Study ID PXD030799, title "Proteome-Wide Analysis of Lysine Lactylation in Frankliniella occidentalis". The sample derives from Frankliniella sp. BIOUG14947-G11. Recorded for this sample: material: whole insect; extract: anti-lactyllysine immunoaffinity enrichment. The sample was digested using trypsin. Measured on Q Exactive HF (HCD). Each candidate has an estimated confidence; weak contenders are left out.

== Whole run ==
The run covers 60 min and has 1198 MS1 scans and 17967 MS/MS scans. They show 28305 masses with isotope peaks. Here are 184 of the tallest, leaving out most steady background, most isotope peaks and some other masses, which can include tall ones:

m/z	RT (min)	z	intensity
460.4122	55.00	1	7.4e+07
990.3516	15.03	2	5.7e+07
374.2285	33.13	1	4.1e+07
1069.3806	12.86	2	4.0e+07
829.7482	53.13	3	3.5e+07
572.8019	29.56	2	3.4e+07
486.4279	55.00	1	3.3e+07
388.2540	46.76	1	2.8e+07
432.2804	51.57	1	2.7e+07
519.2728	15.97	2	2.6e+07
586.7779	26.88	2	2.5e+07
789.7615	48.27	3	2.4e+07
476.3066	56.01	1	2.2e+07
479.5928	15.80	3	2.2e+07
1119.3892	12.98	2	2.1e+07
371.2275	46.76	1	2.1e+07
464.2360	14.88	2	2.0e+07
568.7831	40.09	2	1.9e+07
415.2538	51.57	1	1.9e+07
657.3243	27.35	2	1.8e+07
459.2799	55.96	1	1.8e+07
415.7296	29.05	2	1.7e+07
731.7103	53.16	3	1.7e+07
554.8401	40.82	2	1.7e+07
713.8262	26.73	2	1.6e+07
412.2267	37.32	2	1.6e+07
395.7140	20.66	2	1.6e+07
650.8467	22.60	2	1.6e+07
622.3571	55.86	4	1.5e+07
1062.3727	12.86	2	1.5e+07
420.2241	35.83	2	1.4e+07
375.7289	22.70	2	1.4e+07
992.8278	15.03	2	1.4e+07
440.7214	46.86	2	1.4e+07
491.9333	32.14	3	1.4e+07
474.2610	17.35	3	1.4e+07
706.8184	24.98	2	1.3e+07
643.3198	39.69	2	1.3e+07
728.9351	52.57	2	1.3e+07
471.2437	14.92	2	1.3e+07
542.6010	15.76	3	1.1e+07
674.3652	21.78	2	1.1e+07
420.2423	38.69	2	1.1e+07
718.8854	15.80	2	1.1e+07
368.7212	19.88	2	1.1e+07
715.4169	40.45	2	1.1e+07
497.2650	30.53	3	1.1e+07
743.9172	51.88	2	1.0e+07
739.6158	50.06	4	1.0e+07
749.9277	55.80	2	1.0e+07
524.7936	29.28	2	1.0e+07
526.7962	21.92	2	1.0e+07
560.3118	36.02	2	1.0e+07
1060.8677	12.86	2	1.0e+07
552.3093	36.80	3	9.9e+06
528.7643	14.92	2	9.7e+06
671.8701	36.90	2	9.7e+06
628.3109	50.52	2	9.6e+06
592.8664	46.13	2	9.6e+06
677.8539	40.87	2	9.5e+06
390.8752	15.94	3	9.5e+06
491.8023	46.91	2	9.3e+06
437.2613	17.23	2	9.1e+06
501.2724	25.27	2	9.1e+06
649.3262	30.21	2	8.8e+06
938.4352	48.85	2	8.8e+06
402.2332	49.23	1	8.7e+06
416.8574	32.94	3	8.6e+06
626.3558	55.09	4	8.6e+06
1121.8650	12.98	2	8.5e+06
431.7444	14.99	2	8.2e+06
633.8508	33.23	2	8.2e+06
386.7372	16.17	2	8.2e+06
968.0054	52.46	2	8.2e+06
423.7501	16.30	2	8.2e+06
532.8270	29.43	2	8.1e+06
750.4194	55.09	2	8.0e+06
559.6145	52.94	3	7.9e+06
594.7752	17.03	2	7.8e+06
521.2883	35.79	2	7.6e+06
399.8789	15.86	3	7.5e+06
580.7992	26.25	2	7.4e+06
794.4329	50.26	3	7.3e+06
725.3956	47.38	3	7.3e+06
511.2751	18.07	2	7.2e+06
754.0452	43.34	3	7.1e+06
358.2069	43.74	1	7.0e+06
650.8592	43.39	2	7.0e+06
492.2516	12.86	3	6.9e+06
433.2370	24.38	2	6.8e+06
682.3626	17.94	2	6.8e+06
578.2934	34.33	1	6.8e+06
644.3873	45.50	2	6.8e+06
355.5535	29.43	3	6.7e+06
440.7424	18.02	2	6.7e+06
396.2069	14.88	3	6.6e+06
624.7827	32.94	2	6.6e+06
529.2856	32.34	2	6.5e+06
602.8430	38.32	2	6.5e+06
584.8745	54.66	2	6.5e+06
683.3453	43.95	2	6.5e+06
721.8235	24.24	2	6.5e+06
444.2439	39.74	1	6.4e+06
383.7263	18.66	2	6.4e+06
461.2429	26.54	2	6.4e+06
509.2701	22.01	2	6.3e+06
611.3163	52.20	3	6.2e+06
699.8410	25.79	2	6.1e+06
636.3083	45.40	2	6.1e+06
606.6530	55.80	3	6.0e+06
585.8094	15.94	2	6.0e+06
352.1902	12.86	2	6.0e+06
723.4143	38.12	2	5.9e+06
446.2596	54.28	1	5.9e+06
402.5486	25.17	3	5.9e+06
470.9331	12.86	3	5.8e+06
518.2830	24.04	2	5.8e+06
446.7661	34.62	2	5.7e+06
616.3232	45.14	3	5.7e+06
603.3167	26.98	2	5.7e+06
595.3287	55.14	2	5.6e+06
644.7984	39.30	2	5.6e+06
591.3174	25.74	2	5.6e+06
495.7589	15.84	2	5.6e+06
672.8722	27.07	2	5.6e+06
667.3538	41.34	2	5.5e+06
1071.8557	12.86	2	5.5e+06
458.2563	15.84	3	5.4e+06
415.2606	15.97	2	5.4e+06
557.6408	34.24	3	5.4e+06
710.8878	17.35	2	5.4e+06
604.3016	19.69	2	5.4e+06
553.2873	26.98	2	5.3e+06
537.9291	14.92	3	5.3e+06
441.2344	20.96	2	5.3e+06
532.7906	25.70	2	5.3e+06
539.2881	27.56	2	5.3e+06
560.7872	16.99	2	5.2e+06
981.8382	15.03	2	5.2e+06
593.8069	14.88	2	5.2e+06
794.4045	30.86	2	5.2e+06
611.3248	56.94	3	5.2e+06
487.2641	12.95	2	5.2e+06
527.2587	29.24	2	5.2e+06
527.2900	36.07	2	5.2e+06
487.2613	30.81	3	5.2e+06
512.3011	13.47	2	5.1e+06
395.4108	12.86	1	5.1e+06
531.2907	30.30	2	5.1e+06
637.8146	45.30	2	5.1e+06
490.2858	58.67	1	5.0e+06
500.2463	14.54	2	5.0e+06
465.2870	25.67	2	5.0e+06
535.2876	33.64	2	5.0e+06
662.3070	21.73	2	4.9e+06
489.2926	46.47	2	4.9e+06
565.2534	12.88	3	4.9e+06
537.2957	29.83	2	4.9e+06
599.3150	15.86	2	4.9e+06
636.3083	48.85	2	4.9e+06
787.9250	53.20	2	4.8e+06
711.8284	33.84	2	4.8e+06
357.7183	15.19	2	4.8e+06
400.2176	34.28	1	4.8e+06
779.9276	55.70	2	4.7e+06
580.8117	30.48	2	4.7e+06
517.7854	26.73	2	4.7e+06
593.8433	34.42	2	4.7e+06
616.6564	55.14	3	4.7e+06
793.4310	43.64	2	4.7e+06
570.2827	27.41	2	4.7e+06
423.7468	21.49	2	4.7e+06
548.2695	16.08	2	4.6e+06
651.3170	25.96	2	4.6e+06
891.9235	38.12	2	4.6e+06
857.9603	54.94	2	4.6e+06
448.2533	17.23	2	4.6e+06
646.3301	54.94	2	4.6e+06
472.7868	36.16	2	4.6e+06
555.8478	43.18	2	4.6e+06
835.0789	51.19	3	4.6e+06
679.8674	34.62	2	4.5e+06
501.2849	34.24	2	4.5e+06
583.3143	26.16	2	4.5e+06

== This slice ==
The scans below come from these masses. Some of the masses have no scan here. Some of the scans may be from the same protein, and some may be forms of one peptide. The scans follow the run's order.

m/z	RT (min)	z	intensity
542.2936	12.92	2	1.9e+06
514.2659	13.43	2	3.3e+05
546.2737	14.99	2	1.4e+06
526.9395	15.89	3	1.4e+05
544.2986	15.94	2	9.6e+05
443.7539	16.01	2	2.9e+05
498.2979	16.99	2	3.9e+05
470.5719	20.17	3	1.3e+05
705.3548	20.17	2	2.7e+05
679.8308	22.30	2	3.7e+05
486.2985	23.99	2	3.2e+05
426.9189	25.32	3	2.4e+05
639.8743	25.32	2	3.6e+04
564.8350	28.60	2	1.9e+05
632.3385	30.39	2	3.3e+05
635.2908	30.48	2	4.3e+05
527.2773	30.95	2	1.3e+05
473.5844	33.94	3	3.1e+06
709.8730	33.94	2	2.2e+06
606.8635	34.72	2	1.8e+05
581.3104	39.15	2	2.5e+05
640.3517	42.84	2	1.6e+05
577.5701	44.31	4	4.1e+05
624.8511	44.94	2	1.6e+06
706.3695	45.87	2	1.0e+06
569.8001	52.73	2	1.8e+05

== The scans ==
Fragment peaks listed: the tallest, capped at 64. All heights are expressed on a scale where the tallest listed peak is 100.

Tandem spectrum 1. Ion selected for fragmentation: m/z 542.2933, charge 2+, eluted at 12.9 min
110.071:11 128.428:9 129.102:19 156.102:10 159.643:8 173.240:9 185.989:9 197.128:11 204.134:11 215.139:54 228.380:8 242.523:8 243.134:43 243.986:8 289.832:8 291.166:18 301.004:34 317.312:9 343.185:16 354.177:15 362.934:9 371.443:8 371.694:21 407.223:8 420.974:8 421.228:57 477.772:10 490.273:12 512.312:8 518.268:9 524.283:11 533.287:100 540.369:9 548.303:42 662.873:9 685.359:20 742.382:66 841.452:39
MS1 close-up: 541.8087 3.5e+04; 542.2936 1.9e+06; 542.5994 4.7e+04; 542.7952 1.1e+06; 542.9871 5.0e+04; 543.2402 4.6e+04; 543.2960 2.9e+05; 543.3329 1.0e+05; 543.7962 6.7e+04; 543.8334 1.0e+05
Match: EIVGHGK[Lactyl]SGK
Conf.: 85%
Protein: Cytochrome c oxidase subunit 4 (LOC113204162, A0A6J1S1U7, Frankliniella occidentalis)
Ions assigned: immonium H at 110.071 | y1-H2O at 129.102 | y2 at 204.134 | a2 at 215.139 | b2 at 243.134 | y3 at 291.166 | y6^2 at 343.185 | y7^2 at 371.694 | y8^2 at 421.228 | y9^2 at 477.772 | b5-H2O at 518.268 | p-H2O^2 at 533.287 | y5 at 548.303 | y6 at 685.359 | y7 at 742.382 | y8 at 841.452

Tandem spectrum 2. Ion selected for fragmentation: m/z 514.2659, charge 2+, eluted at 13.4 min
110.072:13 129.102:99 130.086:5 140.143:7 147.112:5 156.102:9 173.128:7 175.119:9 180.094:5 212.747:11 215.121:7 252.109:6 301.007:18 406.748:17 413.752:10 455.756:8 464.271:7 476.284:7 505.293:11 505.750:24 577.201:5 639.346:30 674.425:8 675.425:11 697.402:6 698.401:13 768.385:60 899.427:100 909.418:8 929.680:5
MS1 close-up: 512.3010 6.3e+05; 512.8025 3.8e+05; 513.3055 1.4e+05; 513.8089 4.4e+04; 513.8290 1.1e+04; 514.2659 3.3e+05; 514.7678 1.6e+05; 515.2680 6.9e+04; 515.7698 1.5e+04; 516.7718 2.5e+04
Match: KMEYK[Lactyl]TR
Conf.: 90%
Protein: Prickle planar cell polarity protein 3 (LOC113218218, A0A9C6X9J8, Frankliniella occidentalis)
Ions assigned: y1 at 175.119 | y3 at 476.284 | p-NH3^2 at 505.750 | y4 at 639.346 | y5 at 768.385 | y6 at 899.427

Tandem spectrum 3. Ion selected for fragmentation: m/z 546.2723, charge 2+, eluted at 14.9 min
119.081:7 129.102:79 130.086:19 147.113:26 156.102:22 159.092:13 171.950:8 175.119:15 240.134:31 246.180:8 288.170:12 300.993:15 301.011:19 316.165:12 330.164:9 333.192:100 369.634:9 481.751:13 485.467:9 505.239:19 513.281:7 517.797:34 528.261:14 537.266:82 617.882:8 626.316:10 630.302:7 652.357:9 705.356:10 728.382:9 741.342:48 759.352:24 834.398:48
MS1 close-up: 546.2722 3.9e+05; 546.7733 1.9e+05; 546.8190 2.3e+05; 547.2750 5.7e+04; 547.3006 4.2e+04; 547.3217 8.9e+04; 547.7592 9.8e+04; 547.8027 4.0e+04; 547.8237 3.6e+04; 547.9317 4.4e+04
Match: EKEK[Lactyl]GDWK
Conf.: 75%
Protein: Cytochrome c oxidase subunit 4 (LOC113204162, A0A6J1S1U7, Frankliniella occidentalis), if the peptide is right
Ions assigned: y1-H2O at 129.102 | y1-NH3 at 130.086 | y1 at 147.113 | immonium W at 159.092 | b2-H2O at 240.134 | y2-NH3 at 316.165 | EK[Lactyl] internal at 330.164 | y2 at 333.192 | y7^2 at 481.751 | y4 at 505.239 | p-H2O^2 at 537.266 | b5-H2O at 626.316 | y5 at 705.356 | b6-H2O at 741.342 | b6 at 759.352 | y6 at 834.398

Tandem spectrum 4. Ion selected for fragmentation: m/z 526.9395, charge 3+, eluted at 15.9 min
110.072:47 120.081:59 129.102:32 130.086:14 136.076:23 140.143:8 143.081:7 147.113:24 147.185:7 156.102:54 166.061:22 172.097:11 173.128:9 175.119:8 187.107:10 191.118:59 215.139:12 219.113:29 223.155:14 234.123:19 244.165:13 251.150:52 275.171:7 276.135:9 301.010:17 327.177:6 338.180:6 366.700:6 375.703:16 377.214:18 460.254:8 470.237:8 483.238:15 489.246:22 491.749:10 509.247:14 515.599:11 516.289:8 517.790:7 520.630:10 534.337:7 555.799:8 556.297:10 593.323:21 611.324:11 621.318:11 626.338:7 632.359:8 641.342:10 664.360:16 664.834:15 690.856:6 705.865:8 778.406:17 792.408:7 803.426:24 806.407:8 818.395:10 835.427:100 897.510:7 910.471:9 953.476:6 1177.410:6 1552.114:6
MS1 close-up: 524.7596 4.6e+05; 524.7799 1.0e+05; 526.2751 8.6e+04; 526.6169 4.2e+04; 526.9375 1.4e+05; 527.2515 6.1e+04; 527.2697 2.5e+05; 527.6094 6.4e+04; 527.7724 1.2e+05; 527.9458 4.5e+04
Match: LHSMK[Lactyl]EGIHAQQK
Conf.: 85%
Protein: Alpha-S1-casein (CSN1S1, P02662, Bos taurus), a common contaminant
Ions assigned: immonium H at 110.072 | y1-H2O at 129.102 | y1-NH3 at 130.086 | y1 at 147.113 | a2 at 223.155 | b2 at 251.150 | y2 at 275.171 | b3 at 338.180 | y12^3 at 489.246 | y9^2 at 555.799 | y9^2 13C at 556.297 | y5 at 611.324 | y10^2 at 621.318 | y11^2 at 664.834 | y8 at 910.471

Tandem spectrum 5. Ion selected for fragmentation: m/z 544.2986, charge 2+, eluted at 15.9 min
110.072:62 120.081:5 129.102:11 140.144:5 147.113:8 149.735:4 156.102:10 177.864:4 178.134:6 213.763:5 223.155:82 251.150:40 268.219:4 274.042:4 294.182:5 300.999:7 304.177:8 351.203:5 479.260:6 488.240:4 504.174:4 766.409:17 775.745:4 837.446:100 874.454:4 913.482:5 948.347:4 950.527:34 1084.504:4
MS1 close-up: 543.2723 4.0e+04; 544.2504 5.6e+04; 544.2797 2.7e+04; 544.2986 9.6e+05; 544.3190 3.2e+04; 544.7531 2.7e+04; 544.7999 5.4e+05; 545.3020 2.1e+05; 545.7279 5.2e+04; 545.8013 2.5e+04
Match: HIASK[Lactyl]QGFK
Conf.: 90%
Protein: Uncharacterized protein LOC113204128 isoform X1 (LOC113204128, A0A9C6WWD7, Frankliniella occidentalis)
Ions assigned: immonium H at 110.072 | immonium F at 120.081 | y1-H2O at 129.102 | y1 at 147.113 | a2 at 223.155 | b2 at 251.150 | y2 at 294.182 | b3-H2O at 304.177 | y3 at 351.203 | y4 at 479.260 | y6 at 766.409 | y7 at 837.446 | y8 at 950.527

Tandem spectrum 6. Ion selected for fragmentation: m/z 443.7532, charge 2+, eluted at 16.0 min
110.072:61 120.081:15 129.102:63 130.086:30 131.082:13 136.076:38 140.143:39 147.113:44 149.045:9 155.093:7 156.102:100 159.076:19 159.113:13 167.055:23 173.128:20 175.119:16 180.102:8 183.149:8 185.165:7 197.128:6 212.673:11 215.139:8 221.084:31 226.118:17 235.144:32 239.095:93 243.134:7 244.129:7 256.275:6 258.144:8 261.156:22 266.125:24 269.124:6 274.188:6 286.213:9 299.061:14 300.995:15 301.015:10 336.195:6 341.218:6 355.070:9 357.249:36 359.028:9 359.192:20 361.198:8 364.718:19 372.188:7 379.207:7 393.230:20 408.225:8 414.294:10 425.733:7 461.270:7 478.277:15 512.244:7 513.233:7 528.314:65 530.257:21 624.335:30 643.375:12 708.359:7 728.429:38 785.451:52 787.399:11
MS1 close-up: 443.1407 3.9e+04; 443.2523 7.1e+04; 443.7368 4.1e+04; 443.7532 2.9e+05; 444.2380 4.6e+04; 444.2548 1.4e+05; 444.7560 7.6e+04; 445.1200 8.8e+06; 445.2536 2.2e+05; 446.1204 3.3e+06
Match: TGK[Lactyl]GNPIK
Conf.: 90%
Protein: Sorbitol dehydrogenase (LOC113212533, A0A6J1T8Q8, Frankliniella occidentalis)
Ions assigned: y1-H2O at 129.102 | y1-NH3 at 130.086 | a2 at 131.082 | y1 at 147.113 | b2 at 159.076 | GNP internal at 269.124 | y3 at 357.249 | b3 at 359.192 | y6^2 at 364.718 | K[Lactyl]GN internal at 372.188 | y7^2 at 393.230 | b5-H2O at 512.244 | b5-NH3 at 513.233 | y5 at 528.314 | b5 at 530.257 | y6 at 728.429 | y7 at 785.451

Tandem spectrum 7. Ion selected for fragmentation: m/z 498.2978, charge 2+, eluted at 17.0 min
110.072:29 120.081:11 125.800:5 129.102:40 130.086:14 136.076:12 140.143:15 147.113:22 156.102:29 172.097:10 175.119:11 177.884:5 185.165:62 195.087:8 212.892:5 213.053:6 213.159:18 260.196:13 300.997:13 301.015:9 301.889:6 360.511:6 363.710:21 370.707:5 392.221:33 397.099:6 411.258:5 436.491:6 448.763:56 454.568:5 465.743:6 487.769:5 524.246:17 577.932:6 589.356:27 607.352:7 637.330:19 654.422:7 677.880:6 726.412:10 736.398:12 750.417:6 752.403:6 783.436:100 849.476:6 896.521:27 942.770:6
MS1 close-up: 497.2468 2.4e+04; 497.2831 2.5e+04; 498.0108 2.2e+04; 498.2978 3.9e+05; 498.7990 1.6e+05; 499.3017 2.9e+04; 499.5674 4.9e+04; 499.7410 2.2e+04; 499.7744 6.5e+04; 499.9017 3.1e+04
Match: VLGHK[Lactyl]ELK
Conf.: 90%
Protein: Aquaporin AQPAn.G isoform X1 (LOC113213723, A0A9C6WYF9, Frankliniella occidentalis)
Ions assigned: immonium H at 110.072 | y1-H2O at 129.102 | y1-NH3 at 130.086 | y1 at 147.113 | a2 at 185.165 | GH internal at 195.087 | b2 at 213.159 | y2 at 260.196 | y5^2 at 363.710 | y6^2 at 392.221 | y7^2 at 448.763 | GHK[Lactyl]E internal at 524.246 | y4 at 589.356 | b5 at 607.352 | y5 at 726.412 | b6 at 736.398 | y6 at 783.436 | b7 at 849.476 | y7 at 896.521

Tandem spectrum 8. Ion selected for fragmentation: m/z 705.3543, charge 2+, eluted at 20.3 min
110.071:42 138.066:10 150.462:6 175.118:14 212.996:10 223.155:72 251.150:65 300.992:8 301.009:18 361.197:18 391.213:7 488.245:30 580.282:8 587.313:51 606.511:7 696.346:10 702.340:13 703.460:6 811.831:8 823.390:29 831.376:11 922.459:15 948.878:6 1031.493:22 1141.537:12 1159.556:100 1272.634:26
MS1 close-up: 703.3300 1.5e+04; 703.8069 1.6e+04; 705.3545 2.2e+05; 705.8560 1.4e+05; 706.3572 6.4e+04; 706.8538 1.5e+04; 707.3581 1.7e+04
Match: HIQK[Lactyl]EDVPSER
Conf.: 90%
Protein: Alpha-S1-casein (CSN1S1, P02662, Bos taurus), a common contaminant
Ions assigned: immonium H at 110.071 | y1 at 175.118 | a2 at 223.155 | b2 at 251.150 | b3-H2O at 361.197 | y4 at 488.245 | y9^2 at 580.282 | y5 at 587.313 | p-H2O^2 at 696.346 | y6 at 702.340 | b6 at 823.390 | y7 at 831.376 | b7 at 922.459 | y8 at 1031.493 | y9-H2O at 1141.537 | y9 at 1159.556 | y10 at 1272.634

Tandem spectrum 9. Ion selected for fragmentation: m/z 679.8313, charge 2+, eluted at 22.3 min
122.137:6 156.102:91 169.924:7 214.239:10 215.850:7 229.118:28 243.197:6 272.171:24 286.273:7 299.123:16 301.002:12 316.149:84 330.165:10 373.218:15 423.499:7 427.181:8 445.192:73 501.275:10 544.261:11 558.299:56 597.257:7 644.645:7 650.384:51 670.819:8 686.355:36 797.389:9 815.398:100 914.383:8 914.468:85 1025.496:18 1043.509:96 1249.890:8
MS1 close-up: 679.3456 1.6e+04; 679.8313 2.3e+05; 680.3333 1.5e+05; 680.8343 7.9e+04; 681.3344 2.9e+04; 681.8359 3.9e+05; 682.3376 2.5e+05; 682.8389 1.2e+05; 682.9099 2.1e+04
Match: DK[Lactyl]EVEQGGATPR
Conf.: 90%
Protein: YLP motif-containing protein 1 (LOC113209802, A0A9C6X7E9, Frankliniella occidentalis)
Ions assigned: EV internal at 229.118 | y2 at 272.171 | b2-NH3 at 299.123 | b2 at 316.149 | K[Lactyl]E internal at 330.165 | y3 at 373.218 | b3-H2O at 427.181 | b3 at 445.192 | y5 at 501.275 | b4 at 544.261 | y6 at 558.299 | p-H2O^2 at 670.819 | y7 at 686.355 | y8-H2O at 797.389 | y8 at 815.398 | y9 at 914.468 | y10-H2O at 1025.496 | y10 at 1043.509

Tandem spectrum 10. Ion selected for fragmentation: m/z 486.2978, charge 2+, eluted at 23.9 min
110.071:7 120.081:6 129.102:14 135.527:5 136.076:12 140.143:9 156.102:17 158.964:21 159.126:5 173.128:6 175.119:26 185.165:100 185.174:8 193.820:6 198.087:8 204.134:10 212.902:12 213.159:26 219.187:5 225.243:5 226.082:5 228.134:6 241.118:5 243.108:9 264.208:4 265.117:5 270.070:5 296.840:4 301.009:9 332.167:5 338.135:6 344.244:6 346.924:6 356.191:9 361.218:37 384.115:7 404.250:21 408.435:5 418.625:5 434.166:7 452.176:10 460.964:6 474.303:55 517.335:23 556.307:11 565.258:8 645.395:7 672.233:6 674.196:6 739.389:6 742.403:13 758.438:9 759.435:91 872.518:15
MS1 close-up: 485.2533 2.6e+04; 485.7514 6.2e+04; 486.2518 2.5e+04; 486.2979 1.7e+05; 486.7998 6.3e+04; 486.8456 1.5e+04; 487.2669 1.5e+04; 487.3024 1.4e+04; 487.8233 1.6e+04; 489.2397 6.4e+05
Match: VINQLK[Lactyl]GK
Conf.: 90%
Protein: Large ribosomal subunit protein P2 (LOC113213871, A0A6J1T7K4, Frankliniella occidentalis)
Ions assigned: y1-H2O at 129.102 | a2 at 185.165 | y2 at 204.134 | b2 at 213.159 | IN internal at 228.134 | NQ internal at 243.108 | INQ internal at 356.191 | y3 at 404.250 | y4 at 517.335 | NQLK[Lactyl] internal at 556.307 | y5 at 645.395 | y6-NH3 at 742.403 | y6 at 759.435 | y7 at 872.518

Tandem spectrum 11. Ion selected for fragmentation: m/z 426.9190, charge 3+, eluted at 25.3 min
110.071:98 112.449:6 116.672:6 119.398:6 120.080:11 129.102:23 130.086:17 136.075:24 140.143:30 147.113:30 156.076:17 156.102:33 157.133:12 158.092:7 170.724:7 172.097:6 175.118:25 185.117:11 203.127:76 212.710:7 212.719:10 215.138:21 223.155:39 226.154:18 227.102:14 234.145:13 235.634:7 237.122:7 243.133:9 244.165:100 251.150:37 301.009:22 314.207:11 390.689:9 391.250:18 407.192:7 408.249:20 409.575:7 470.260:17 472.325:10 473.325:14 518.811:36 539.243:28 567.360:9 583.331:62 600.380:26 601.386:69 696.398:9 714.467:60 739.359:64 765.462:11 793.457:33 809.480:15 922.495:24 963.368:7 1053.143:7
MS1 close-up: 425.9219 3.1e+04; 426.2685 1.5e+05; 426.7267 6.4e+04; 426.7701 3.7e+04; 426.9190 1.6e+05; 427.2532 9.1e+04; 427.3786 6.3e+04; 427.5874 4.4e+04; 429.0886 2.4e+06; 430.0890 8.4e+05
Match: LEK[Lactyl]RPIPEPK
Conf.: 90%
Protein: Sorbitol dehydrogenase (LOC113212533, A0A6J1T8Q8, Frankliniella occidentalis)
Ions assigned: y1-H2O at 129.102 | y1-NH3 at 130.086 | y1 at 147.113 | a2 at 215.138 | y2-H2O at 226.154 | y4^2 at 235.634 | b2 at 243.133 | y2 at 244.165 | y4 at 470.260 | y8^2 at 518.811 | K[Lactyl]RPI internal at 567.360 | y9^2 at 583.331 | b5 at 696.398 | b6 at 809.480

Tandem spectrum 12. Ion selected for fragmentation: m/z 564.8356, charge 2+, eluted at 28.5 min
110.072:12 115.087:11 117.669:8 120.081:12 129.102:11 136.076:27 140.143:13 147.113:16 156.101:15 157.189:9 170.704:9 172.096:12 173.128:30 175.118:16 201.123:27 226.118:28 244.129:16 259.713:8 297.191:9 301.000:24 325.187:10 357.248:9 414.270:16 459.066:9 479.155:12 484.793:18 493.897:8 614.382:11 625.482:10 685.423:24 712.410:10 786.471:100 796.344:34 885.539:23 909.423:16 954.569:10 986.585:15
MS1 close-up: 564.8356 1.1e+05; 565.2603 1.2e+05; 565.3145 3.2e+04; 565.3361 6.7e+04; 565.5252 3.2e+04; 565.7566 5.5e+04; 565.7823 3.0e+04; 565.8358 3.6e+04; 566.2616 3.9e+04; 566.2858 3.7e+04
Match: AATVTAK[Lactyl]GPLK
Conf.: 90%
Protein: cAMP-dependent protein kinase type I regulatory subunit (LOC113218371, A0A9C6XCY6, Frankliniella occidentalis)
Ions assigned: a2 at 115.087 | y1-H2O at 129.102 | y1 at 147.113 | TV-CO internal at 173.128 | TV internal at 201.123 | b3-H2O at 226.118 | b3 at 244.129 | b4-H2O at 325.187 | y3 at 357.248 | y4 at 414.270 | y9-H2O^2 at 484.793 | y5 at 614.382 | y6 at 685.423 | y7 at 786.471 | y8 at 885.539 | y9 at 986.585

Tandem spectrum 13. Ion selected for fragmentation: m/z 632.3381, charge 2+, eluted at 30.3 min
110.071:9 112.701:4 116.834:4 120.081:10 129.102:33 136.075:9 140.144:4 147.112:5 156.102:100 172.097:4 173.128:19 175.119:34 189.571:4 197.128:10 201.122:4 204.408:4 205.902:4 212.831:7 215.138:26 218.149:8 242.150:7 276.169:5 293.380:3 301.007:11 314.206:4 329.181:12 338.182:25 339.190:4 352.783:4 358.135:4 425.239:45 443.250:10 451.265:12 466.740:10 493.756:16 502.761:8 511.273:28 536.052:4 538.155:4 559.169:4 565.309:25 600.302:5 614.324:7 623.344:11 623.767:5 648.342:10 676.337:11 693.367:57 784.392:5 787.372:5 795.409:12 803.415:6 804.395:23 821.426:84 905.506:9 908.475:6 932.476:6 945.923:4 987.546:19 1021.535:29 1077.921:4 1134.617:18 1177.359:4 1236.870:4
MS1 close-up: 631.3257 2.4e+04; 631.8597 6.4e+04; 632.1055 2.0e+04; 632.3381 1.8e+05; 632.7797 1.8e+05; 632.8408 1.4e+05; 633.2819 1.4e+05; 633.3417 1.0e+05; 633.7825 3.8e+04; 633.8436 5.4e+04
Match: ELK[Lactyl]QQNLYR
Conf.: 90%
Protein: Aquaporin AQPAn.G isoform X1 (LOC113213723, A0A9C6WYF9, Frankliniella occidentalis)
Ions assigned: immonium Y at 136.075 | y1 at 175.119 | a2 at 215.138 | LK[Lactyl] internal at 314.206 | K[Lactyl]Q internal at 329.181 | y2 at 338.182 | b3-H2O at 425.239 | b3 at 443.250 | y3 at 451.265 | y7-NH3^2 at 502.761 | y7^2 at 511.273 | y4 at 565.309 | y5-NH3 at 676.337 | y5 at 693.367 | y6-NH3 at 804.395 | y6 at 821.426 | b7-H2O at 908.475 | y7 at 1021.535 | y8 at 1134.617

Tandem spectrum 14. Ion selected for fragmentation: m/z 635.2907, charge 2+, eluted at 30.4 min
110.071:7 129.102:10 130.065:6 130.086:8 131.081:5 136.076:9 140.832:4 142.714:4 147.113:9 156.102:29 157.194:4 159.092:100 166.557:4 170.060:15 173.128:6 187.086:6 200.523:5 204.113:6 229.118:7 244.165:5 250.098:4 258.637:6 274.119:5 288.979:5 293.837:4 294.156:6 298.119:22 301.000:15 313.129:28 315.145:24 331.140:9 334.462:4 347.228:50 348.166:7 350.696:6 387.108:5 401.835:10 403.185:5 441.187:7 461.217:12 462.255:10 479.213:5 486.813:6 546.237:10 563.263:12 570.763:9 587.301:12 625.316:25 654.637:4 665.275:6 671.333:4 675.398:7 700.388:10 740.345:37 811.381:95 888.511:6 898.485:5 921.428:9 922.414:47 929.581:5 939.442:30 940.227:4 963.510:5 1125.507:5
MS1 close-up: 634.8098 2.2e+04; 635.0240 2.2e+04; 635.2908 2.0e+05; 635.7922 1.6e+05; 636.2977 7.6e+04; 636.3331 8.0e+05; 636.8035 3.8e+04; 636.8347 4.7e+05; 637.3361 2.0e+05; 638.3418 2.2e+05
Match: GSWQADYDK[Lactyl]K
Conf.: 90%
Protein: Uncharacterized protein LOC127750029 (LOC127750029, A0A9C6X0R7, Frankliniella occidentalis)
Ions assigned: y1-H2O at 129.102 | y1-NH3 at 130.086 | immonium Y at 136.076 | y1 at 147.113 | immonium W at 159.092 | SW internal at 274.119 | b3-H2O at 313.129 | WQ internal at 315.145 | b3 at 331.140 | y2 at 347.228 | b4-H2O at 441.187 | y7-H2O^2 at 461.217 | y3 at 462.255 | YDK[Lactyl] internal at 479.213 | y8^2 at 563.263 | y4 at 625.316 | y5 at 740.345 | y6 at 811.381 | y7-H2O at 921.428 | y7-NH3 at 922.414 | y7 at 939.442

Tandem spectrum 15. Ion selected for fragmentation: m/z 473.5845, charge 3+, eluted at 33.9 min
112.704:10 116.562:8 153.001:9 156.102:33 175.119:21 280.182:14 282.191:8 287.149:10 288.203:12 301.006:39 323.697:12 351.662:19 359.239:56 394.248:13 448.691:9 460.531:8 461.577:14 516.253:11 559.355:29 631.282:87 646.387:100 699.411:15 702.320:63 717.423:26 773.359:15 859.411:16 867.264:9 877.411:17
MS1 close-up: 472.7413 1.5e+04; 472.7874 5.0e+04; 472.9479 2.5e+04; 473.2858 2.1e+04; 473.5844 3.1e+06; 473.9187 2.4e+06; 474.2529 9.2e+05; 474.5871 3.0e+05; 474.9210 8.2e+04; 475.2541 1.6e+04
Match: FRPDDAASK[Lactyl]ALR
Conf.: 90%
Protein: Cytochrome c oxidase subunit 4 (LOC113204162, A0A6J1S1U7, Frankliniella occidentalis)
Ions assigned: y1 at 175.119 | y4^2 at 280.182 | b2-NH3 at 287.149 | y2 at 288.203 | y5^2 at 323.697 | b6^2 at 351.662 | y3 at 359.239 | b4 at 516.253 | y4 at 559.355 | b5 at 631.282 | y5 at 646.387 | y6-H2O at 699.411 | b6 at 702.320 | y6 at 717.423 | b7 at 773.359

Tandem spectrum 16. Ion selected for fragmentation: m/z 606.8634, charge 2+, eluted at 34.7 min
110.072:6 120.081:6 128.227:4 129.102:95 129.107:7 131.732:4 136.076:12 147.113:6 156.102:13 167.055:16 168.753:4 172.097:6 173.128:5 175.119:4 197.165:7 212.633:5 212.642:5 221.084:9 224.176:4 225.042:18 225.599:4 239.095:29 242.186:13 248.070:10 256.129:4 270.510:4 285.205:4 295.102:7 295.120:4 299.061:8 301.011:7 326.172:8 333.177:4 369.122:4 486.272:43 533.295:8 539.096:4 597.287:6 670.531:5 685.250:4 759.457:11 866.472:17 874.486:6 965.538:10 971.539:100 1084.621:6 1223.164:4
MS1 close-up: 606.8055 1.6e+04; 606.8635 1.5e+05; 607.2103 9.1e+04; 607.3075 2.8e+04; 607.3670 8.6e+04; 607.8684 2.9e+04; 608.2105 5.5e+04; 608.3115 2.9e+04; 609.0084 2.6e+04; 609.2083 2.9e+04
Match: KIPDLIK[Lactyl]EGK
Conf.: 90%
Protein: Large ribosomal subunit protein P2 (LOC113213871, A0A6J1T7K4, Frankliniella occidentalis)
Ions assigned: y1-H2O at 129.102 | y1 at 147.113 | b2-H2O at 224.176 | b2 at 242.186 | IPD internal at 326.172 | y3 at 333.177 | y8^2 at 486.272 | y4 at 533.295 | y6 at 759.457 | y7 at 874.486 | y8 at 971.539 | y9 at 1084.621

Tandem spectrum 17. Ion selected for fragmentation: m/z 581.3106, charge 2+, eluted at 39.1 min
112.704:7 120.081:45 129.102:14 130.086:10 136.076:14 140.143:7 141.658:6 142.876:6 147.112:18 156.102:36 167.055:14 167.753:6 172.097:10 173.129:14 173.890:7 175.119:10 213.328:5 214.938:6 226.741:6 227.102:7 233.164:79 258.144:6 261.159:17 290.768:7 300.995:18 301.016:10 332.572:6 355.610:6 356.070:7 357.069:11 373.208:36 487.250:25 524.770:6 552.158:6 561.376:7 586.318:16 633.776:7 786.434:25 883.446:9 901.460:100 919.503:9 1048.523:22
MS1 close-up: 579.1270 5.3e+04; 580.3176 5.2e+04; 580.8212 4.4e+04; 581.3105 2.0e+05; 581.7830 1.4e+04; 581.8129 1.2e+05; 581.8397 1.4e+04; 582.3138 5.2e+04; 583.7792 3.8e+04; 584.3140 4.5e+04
Match: LFDK[Lactyl]VNPEK
Conf.: 90%
Protein: Acyl carrier protein (LOC113202459, A0A6J1RTZ8, Frankliniella occidentalis)
Ions assigned: immonium F at 120.081 | y1-H2O at 129.102 | y1-NH3 at 130.086 | y1 at 147.112 | PE internal at 227.102 | a2 at 233.164 | y2-H2O at 258.144 | b2 at 261.159 | y3 at 373.208 | y4 at 487.250 | y8^2 at 524.770 | y5 at 586.318 | y6 at 786.434 | y7-H2O at 883.446 | y7 at 901.460 | y8 at 1048.523

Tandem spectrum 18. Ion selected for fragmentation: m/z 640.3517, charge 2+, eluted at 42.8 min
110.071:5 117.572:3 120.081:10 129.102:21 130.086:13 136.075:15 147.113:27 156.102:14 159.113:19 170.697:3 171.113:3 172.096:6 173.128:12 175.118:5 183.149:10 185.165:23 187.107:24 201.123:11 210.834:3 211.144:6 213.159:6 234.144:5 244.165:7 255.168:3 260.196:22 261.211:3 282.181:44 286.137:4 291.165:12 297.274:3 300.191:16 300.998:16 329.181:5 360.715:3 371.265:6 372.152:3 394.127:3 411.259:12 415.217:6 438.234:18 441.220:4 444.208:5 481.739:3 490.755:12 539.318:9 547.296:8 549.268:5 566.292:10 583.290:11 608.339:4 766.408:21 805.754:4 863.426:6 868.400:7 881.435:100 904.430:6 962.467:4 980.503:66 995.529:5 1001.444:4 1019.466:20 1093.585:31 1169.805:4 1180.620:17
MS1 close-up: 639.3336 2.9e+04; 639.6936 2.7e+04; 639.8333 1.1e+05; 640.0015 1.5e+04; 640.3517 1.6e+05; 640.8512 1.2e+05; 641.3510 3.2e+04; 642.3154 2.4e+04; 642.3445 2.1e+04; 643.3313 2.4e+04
Match: VSLVDK[Lactyl]QFGSK
Conf.: 90%
Protein: Prickle planar cell polarity protein 3 (LOC113218218, A0A9C6X9J8, Frankliniella occidentalis)
Ions assigned: immonium F at 120.081 | y1-H2O at 129.102 | y1-NH3 at 130.086 | y1 at 147.113 | a2 at 159.113 | SL-CO internal at 173.128 | LV-CO internal at 185.165 | b2 at 187.107 | SL internal at 201.123 | LV internal at 213.159 | y2 at 234.144 | b3-H2O at 282.181 | y3 at 291.165 | b3 at 300.191 | K[Lactyl]Q internal at 329.181 | VDK[Lactyl] internal at 415.217 | y4 at 438.234 | y7^2 at 441.220 | DK[Lactyl]Q internal at 444.208 | y8^2 at 490.755 | y9^2 at 547.296 | y5-NH3 at 549.268 | y5 at 566.292 | y6 at 766.408 | y7-H2O at 863.426 | y7 at 881.435 | y8 at 980.503 | y9 at 1093.585 | y10 at 1180.620

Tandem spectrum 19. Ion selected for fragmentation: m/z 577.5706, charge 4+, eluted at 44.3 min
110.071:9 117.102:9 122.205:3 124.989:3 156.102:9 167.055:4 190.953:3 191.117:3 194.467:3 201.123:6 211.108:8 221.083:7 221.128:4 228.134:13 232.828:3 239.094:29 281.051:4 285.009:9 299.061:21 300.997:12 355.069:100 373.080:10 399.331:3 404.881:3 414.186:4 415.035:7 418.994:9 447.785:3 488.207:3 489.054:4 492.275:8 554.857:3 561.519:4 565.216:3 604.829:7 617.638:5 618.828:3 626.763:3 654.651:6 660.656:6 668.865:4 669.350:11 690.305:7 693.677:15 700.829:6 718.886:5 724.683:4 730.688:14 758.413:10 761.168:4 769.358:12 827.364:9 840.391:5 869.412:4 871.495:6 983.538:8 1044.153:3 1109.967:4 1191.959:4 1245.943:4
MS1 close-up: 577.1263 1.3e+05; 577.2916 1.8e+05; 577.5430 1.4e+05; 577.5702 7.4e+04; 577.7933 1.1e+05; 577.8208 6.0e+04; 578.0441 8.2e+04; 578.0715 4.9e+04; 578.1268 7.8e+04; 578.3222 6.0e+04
Match: HPIK[Lactyl]HQGLPQEVLNENLLR
Conf.: 35%
Protein: Alpha-S1-casein (CSN1S1, P02662, Bos taurus), a common contaminant, if the peptide is right
Ions assigned: immonium H at 110.071 | b8^2 at 492.275 | b10^2 at 604.829 | b11^2 at 669.350 | b12^2 at 718.886 | y6 at 758.413 | y7 at 871.495 | b8 at 983.538

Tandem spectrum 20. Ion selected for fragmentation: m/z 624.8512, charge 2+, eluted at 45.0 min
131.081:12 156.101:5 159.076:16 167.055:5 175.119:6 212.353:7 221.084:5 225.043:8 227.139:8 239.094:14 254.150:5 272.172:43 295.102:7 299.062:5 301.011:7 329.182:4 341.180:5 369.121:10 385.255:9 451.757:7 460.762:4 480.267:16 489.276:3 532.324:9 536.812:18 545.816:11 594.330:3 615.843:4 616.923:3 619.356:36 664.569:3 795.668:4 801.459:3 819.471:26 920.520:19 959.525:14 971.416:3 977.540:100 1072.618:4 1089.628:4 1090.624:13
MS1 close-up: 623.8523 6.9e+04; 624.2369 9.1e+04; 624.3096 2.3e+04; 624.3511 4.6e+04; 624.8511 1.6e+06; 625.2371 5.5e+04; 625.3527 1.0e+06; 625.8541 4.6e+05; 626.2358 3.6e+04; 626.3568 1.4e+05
Match: SAIGTK[Lactyl]SFIPR
Conf.: 90%
Protein: Prickle planar cell polarity protein 3 (LOC113218218, A0A9C6X9J8, Frankliniella occidentalis)
Ions assigned: a2 at 131.081 | b2 at 159.076 | y1 at 175.119 | b3-H2O at 254.150 | y2 at 272.172 | b4 at 329.182 | y3 at 385.255 | y7-H2O^2 at 451.757 | y7^2 at 460.762 | b9-H2O^2 at 480.267 | y4 at 532.324 | y9-H2O^2 at 536.812 | y9^2 at 545.816 | p-H2O^2 at 615.843 | y5 at 619.356 | y6-H2O at 801.459 | y6 at 819.471 | y7 at 920.520 | b9-H2O at 959.525 | y9-H2O at 1072.618 | y9 at 1090.624

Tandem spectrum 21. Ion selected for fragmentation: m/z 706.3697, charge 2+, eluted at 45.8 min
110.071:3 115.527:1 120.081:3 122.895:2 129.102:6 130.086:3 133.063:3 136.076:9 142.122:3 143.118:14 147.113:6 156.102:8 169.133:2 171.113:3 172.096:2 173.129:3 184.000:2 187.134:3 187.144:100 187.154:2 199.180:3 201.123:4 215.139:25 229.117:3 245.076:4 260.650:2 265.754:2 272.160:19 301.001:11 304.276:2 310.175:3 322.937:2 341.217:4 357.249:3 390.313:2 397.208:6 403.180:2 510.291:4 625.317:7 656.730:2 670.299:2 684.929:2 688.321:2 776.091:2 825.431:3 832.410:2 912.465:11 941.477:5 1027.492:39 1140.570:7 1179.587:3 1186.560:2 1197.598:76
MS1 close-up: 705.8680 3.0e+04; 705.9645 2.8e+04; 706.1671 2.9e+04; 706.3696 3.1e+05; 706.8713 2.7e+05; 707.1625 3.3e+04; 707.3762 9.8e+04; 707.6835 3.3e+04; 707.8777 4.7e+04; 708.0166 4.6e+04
Match: TIGIDSK[Lactyl]DLSYK
Conf.: 90%
Protein: Prickle planar cell polarity protein 3 (LOC113218218, A0A9C6X9J8, Frankliniella occidentalis)
Ions assigned: y1-H2O at 129.102 | y1-NH3 at 130.086 | immonium Y at 136.076 | IG-CO internal at 143.118 | y1 at 147.113 | IG internal at 171.113 | LS-CO internal at 173.129 | a2 at 187.144 | LS internal at 201.123 | b2 at 215.139 | ID internal at 229.117 | b3 at 272.160 | y2 at 310.175 | y3 at 397.208 | DSK[Lactyl] internal at 403.180 | y4 at 510.291 | y5 at 625.317 | y6 at 825.431 | y7 at 912.465 | y8 at 1027.492 | y9 at 1140.570 | y10-H2O at 1179.587 | y10 at 1197.598

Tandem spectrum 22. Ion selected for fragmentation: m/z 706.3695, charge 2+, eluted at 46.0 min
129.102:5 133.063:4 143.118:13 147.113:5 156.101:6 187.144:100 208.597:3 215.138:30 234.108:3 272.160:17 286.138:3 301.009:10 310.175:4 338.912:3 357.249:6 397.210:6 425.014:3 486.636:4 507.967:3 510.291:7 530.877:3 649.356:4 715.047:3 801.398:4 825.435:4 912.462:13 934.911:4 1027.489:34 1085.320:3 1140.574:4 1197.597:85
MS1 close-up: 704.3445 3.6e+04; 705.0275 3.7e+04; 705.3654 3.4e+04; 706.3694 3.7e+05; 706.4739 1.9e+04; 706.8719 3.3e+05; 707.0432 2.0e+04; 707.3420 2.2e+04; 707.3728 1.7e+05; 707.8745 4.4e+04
Same precursor as scan 21 and at about the same time. The peaks in common include that scan's y2, y3, y4, y6, y7, y8, y9 and y10.
Match: TIGIDSK[Lactyl]DLSYK
Conf.: 90%
Protein: Prickle planar cell polarity protein 3 (LOC113218218, A0A9C6X9J8, Frankliniella occidentalis)
Ions assigned: y1-H2O at 129.102 | y1 at 147.113 | a2 at 187.144 | b2 at 215.138 | b3 at 272.160 | GID internal at 286.138 | y2 at 310.175 | y3 at 397.210 | y4 at 510.291 | y6 at 825.435 | y7 at 912.462 | y8 at 1027.489 | y9 at 1140.574 | y10 at 1197.597

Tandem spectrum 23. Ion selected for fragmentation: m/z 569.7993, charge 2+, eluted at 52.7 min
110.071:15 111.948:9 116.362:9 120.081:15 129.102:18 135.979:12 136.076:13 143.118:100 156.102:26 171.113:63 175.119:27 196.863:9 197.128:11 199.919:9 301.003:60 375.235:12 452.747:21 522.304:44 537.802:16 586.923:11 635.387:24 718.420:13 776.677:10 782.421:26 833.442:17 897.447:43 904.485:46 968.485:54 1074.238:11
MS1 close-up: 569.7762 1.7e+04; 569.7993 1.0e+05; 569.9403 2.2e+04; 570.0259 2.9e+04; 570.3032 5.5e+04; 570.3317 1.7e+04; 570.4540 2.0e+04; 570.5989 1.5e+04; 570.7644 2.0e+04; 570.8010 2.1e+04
Match: GIADM[Oxidation]LFK[Lactyl]R
Conf.: 90%
Protein: Complex III subunit 9 (LOC113217923, A0A6J1TLY9, Frankliniella occidentalis)
Ions assigned: immonium F at 120.081 | a2 at 143.118 | b2 at 171.113 | y1 at 175.119 | y2 at 375.235 | y3 at 522.304 | p-CH4SO^2 at 537.802 | y4 at 635.387 | y5-CH4SO at 718.420 | y5 at 782.421 | y6 at 897.447 | y7-CH4SO at 904.485 | y7 at 968.485

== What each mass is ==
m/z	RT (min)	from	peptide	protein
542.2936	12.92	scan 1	EIVGHGK[Lactyl]SGK	Cytochrome c oxidase subunit 4 (A0A6J1S1U7)
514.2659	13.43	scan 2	KMEYK[Lactyl]TR	Prickle planar cell polarity protein 3 (A0A9C6X9J8)
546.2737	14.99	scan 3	EKEK[Lactyl]GDWK (uncertain)	Cytochrome c oxidase subunit 4 (A0A6J1S1U7), if the peptide is right
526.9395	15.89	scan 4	LHSMK[Lactyl]EGIHAQQK	CSN1S1 of Bos taurus, a contaminant
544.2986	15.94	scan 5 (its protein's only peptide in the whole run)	HIASK[Lactyl]QGFK	Uncharacterized protein LOC113204128 isoform X1 (A0A9C6WWD7) (rests on one peptide)
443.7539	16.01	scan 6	TGK[Lactyl]GNPIK	Sorbitol dehydrogenase (A0A6J1T8Q8)
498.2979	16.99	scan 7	VLGHK[Lactyl]ELK	Aquaporin AQPAn.G isoform X1 (A0A9C6WYF9)
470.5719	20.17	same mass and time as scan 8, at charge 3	HIQK[Lactyl]EDVPSER	CSN1S1 of Bos taurus, a contaminant
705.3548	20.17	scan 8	HIQK[Lactyl]EDVPSER	CSN1S1 of Bos taurus, a contaminant
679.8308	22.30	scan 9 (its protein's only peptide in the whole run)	DK[Lactyl]EVEQGGATPR	YLP motif-containing protein 1 (A0A9C6X7E9) (rests on one peptide)
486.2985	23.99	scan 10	VINQLK[Lactyl]GK	Large ribosomal subunit protein P2 (A0A6J1T7K4)
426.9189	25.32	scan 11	LEK[Lactyl]RPIPEPK	Sorbitol dehydrogenase (A0A6J1T8Q8)
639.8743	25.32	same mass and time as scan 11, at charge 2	LEK[Lactyl]RPIPEPK	Sorbitol dehydrogenase (A0A6J1T8Q8)
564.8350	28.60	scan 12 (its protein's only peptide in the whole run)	AATVTAK[Lactyl]GPLK	cAMP-dependent protein kinase type I regulatory subunit (A0A9C6XCY6) (rests on one peptide)
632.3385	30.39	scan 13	ELK[Lactyl]QQNLYR	Aquaporin AQPAn.G isoform X1 (A0A9C6WYF9)
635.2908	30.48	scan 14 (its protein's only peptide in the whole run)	GSWQADYDK[Lactyl]K	Uncharacterized protein LOC127750029 (A0A9C6X0R7) (rests on one peptide)
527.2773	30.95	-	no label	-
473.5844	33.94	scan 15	FRPDDAASK[Lactyl]ALR	Cytochrome c oxidase subunit 4 (A0A6J1S1U7)
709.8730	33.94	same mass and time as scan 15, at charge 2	FRPDDAASK[Lactyl]ALR	Cytochrome c oxidase subunit 4 (A0A6J1S1U7)
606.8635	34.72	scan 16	KIPDLIK[Lactyl]EGK	Large ribosomal subunit protein P2 (A0A6J1T7K4)
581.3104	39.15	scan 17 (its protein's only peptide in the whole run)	LFDK[Lactyl]VNPEK	Acyl carrier protein (A0A6J1RTZ8) (rests on one peptide)
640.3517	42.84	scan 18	VSLVDK[Lactyl]QFGSK	Prickle planar cell polarity protein 3 (A0A9C6X9J8)
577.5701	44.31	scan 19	HPIK[Lactyl]HQGLPQEVLNENLLR (only a guess)	CSN1S1 of Bos taurus, a contaminant, if the peptide is right
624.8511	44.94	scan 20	SAIGTK[Lactyl]SFIPR	Prickle planar cell polarity protein 3 (A0A9C6X9J8)
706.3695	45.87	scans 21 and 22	TIGIDSK[Lactyl]DLSYK	Prickle planar cell polarity protein 3 (A0A9C6X9J8)
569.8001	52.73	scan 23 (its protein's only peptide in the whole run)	GIADM[Oxidation]LFK[Lactyl]R	Complex III subunit 9 (A0A6J1TLY9) (rests on one peptide)

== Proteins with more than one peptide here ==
- Scans 1 and 15: 2 peptides of Cytochrome c oxidase subunit 4 (LOC113204162, A0A6J1S1U7, Frankliniella occidentalis). These scans cover residues 38-47 and 63-74 of its 181 residues. Scan 3 may belong here too.
- Scans 2, 18, 20, 21 and 22: 4 peptides of Prickle planar cell polarity protein 3 (LOC113218218, A0A9C6X9J8, Frankliniella occidentalis). These scans cover residues 399-410, 426-436, 467-473 and 487-497 of its 578 residues.
- Scans 4 and 8: 2 peptides of Alpha-S1-casein (CSN1S1, P02662, Bos taurus), a common contaminant. These scans cover residues 95-105 and 135-147 of its 214 residues. Scan 19 may belong here too.
- Scans 6 and 11: 2 peptides of Sorbitol dehydrogenase (LOC113212533, A0A6J1T8Q8, Frankliniella occidentalis). These scans cover residues 20-29 and 339-346 of its 353 residues.
- Scans 7 and 13: 2 peptides of Aquaporin AQPAn.G isoform X1 (LOC113213723, A0A9C6WYF9, Frankliniella occidentalis). These scans cover residues 8-21 of its 285 residues.
- Scans 10 and 16: 2 peptides of Large ribosomal subunit protein P2 (LOC113213871, A0A6J1T7K4, Frankliniella occidentalis). These scans cover residues 42-59 of its 111 residues.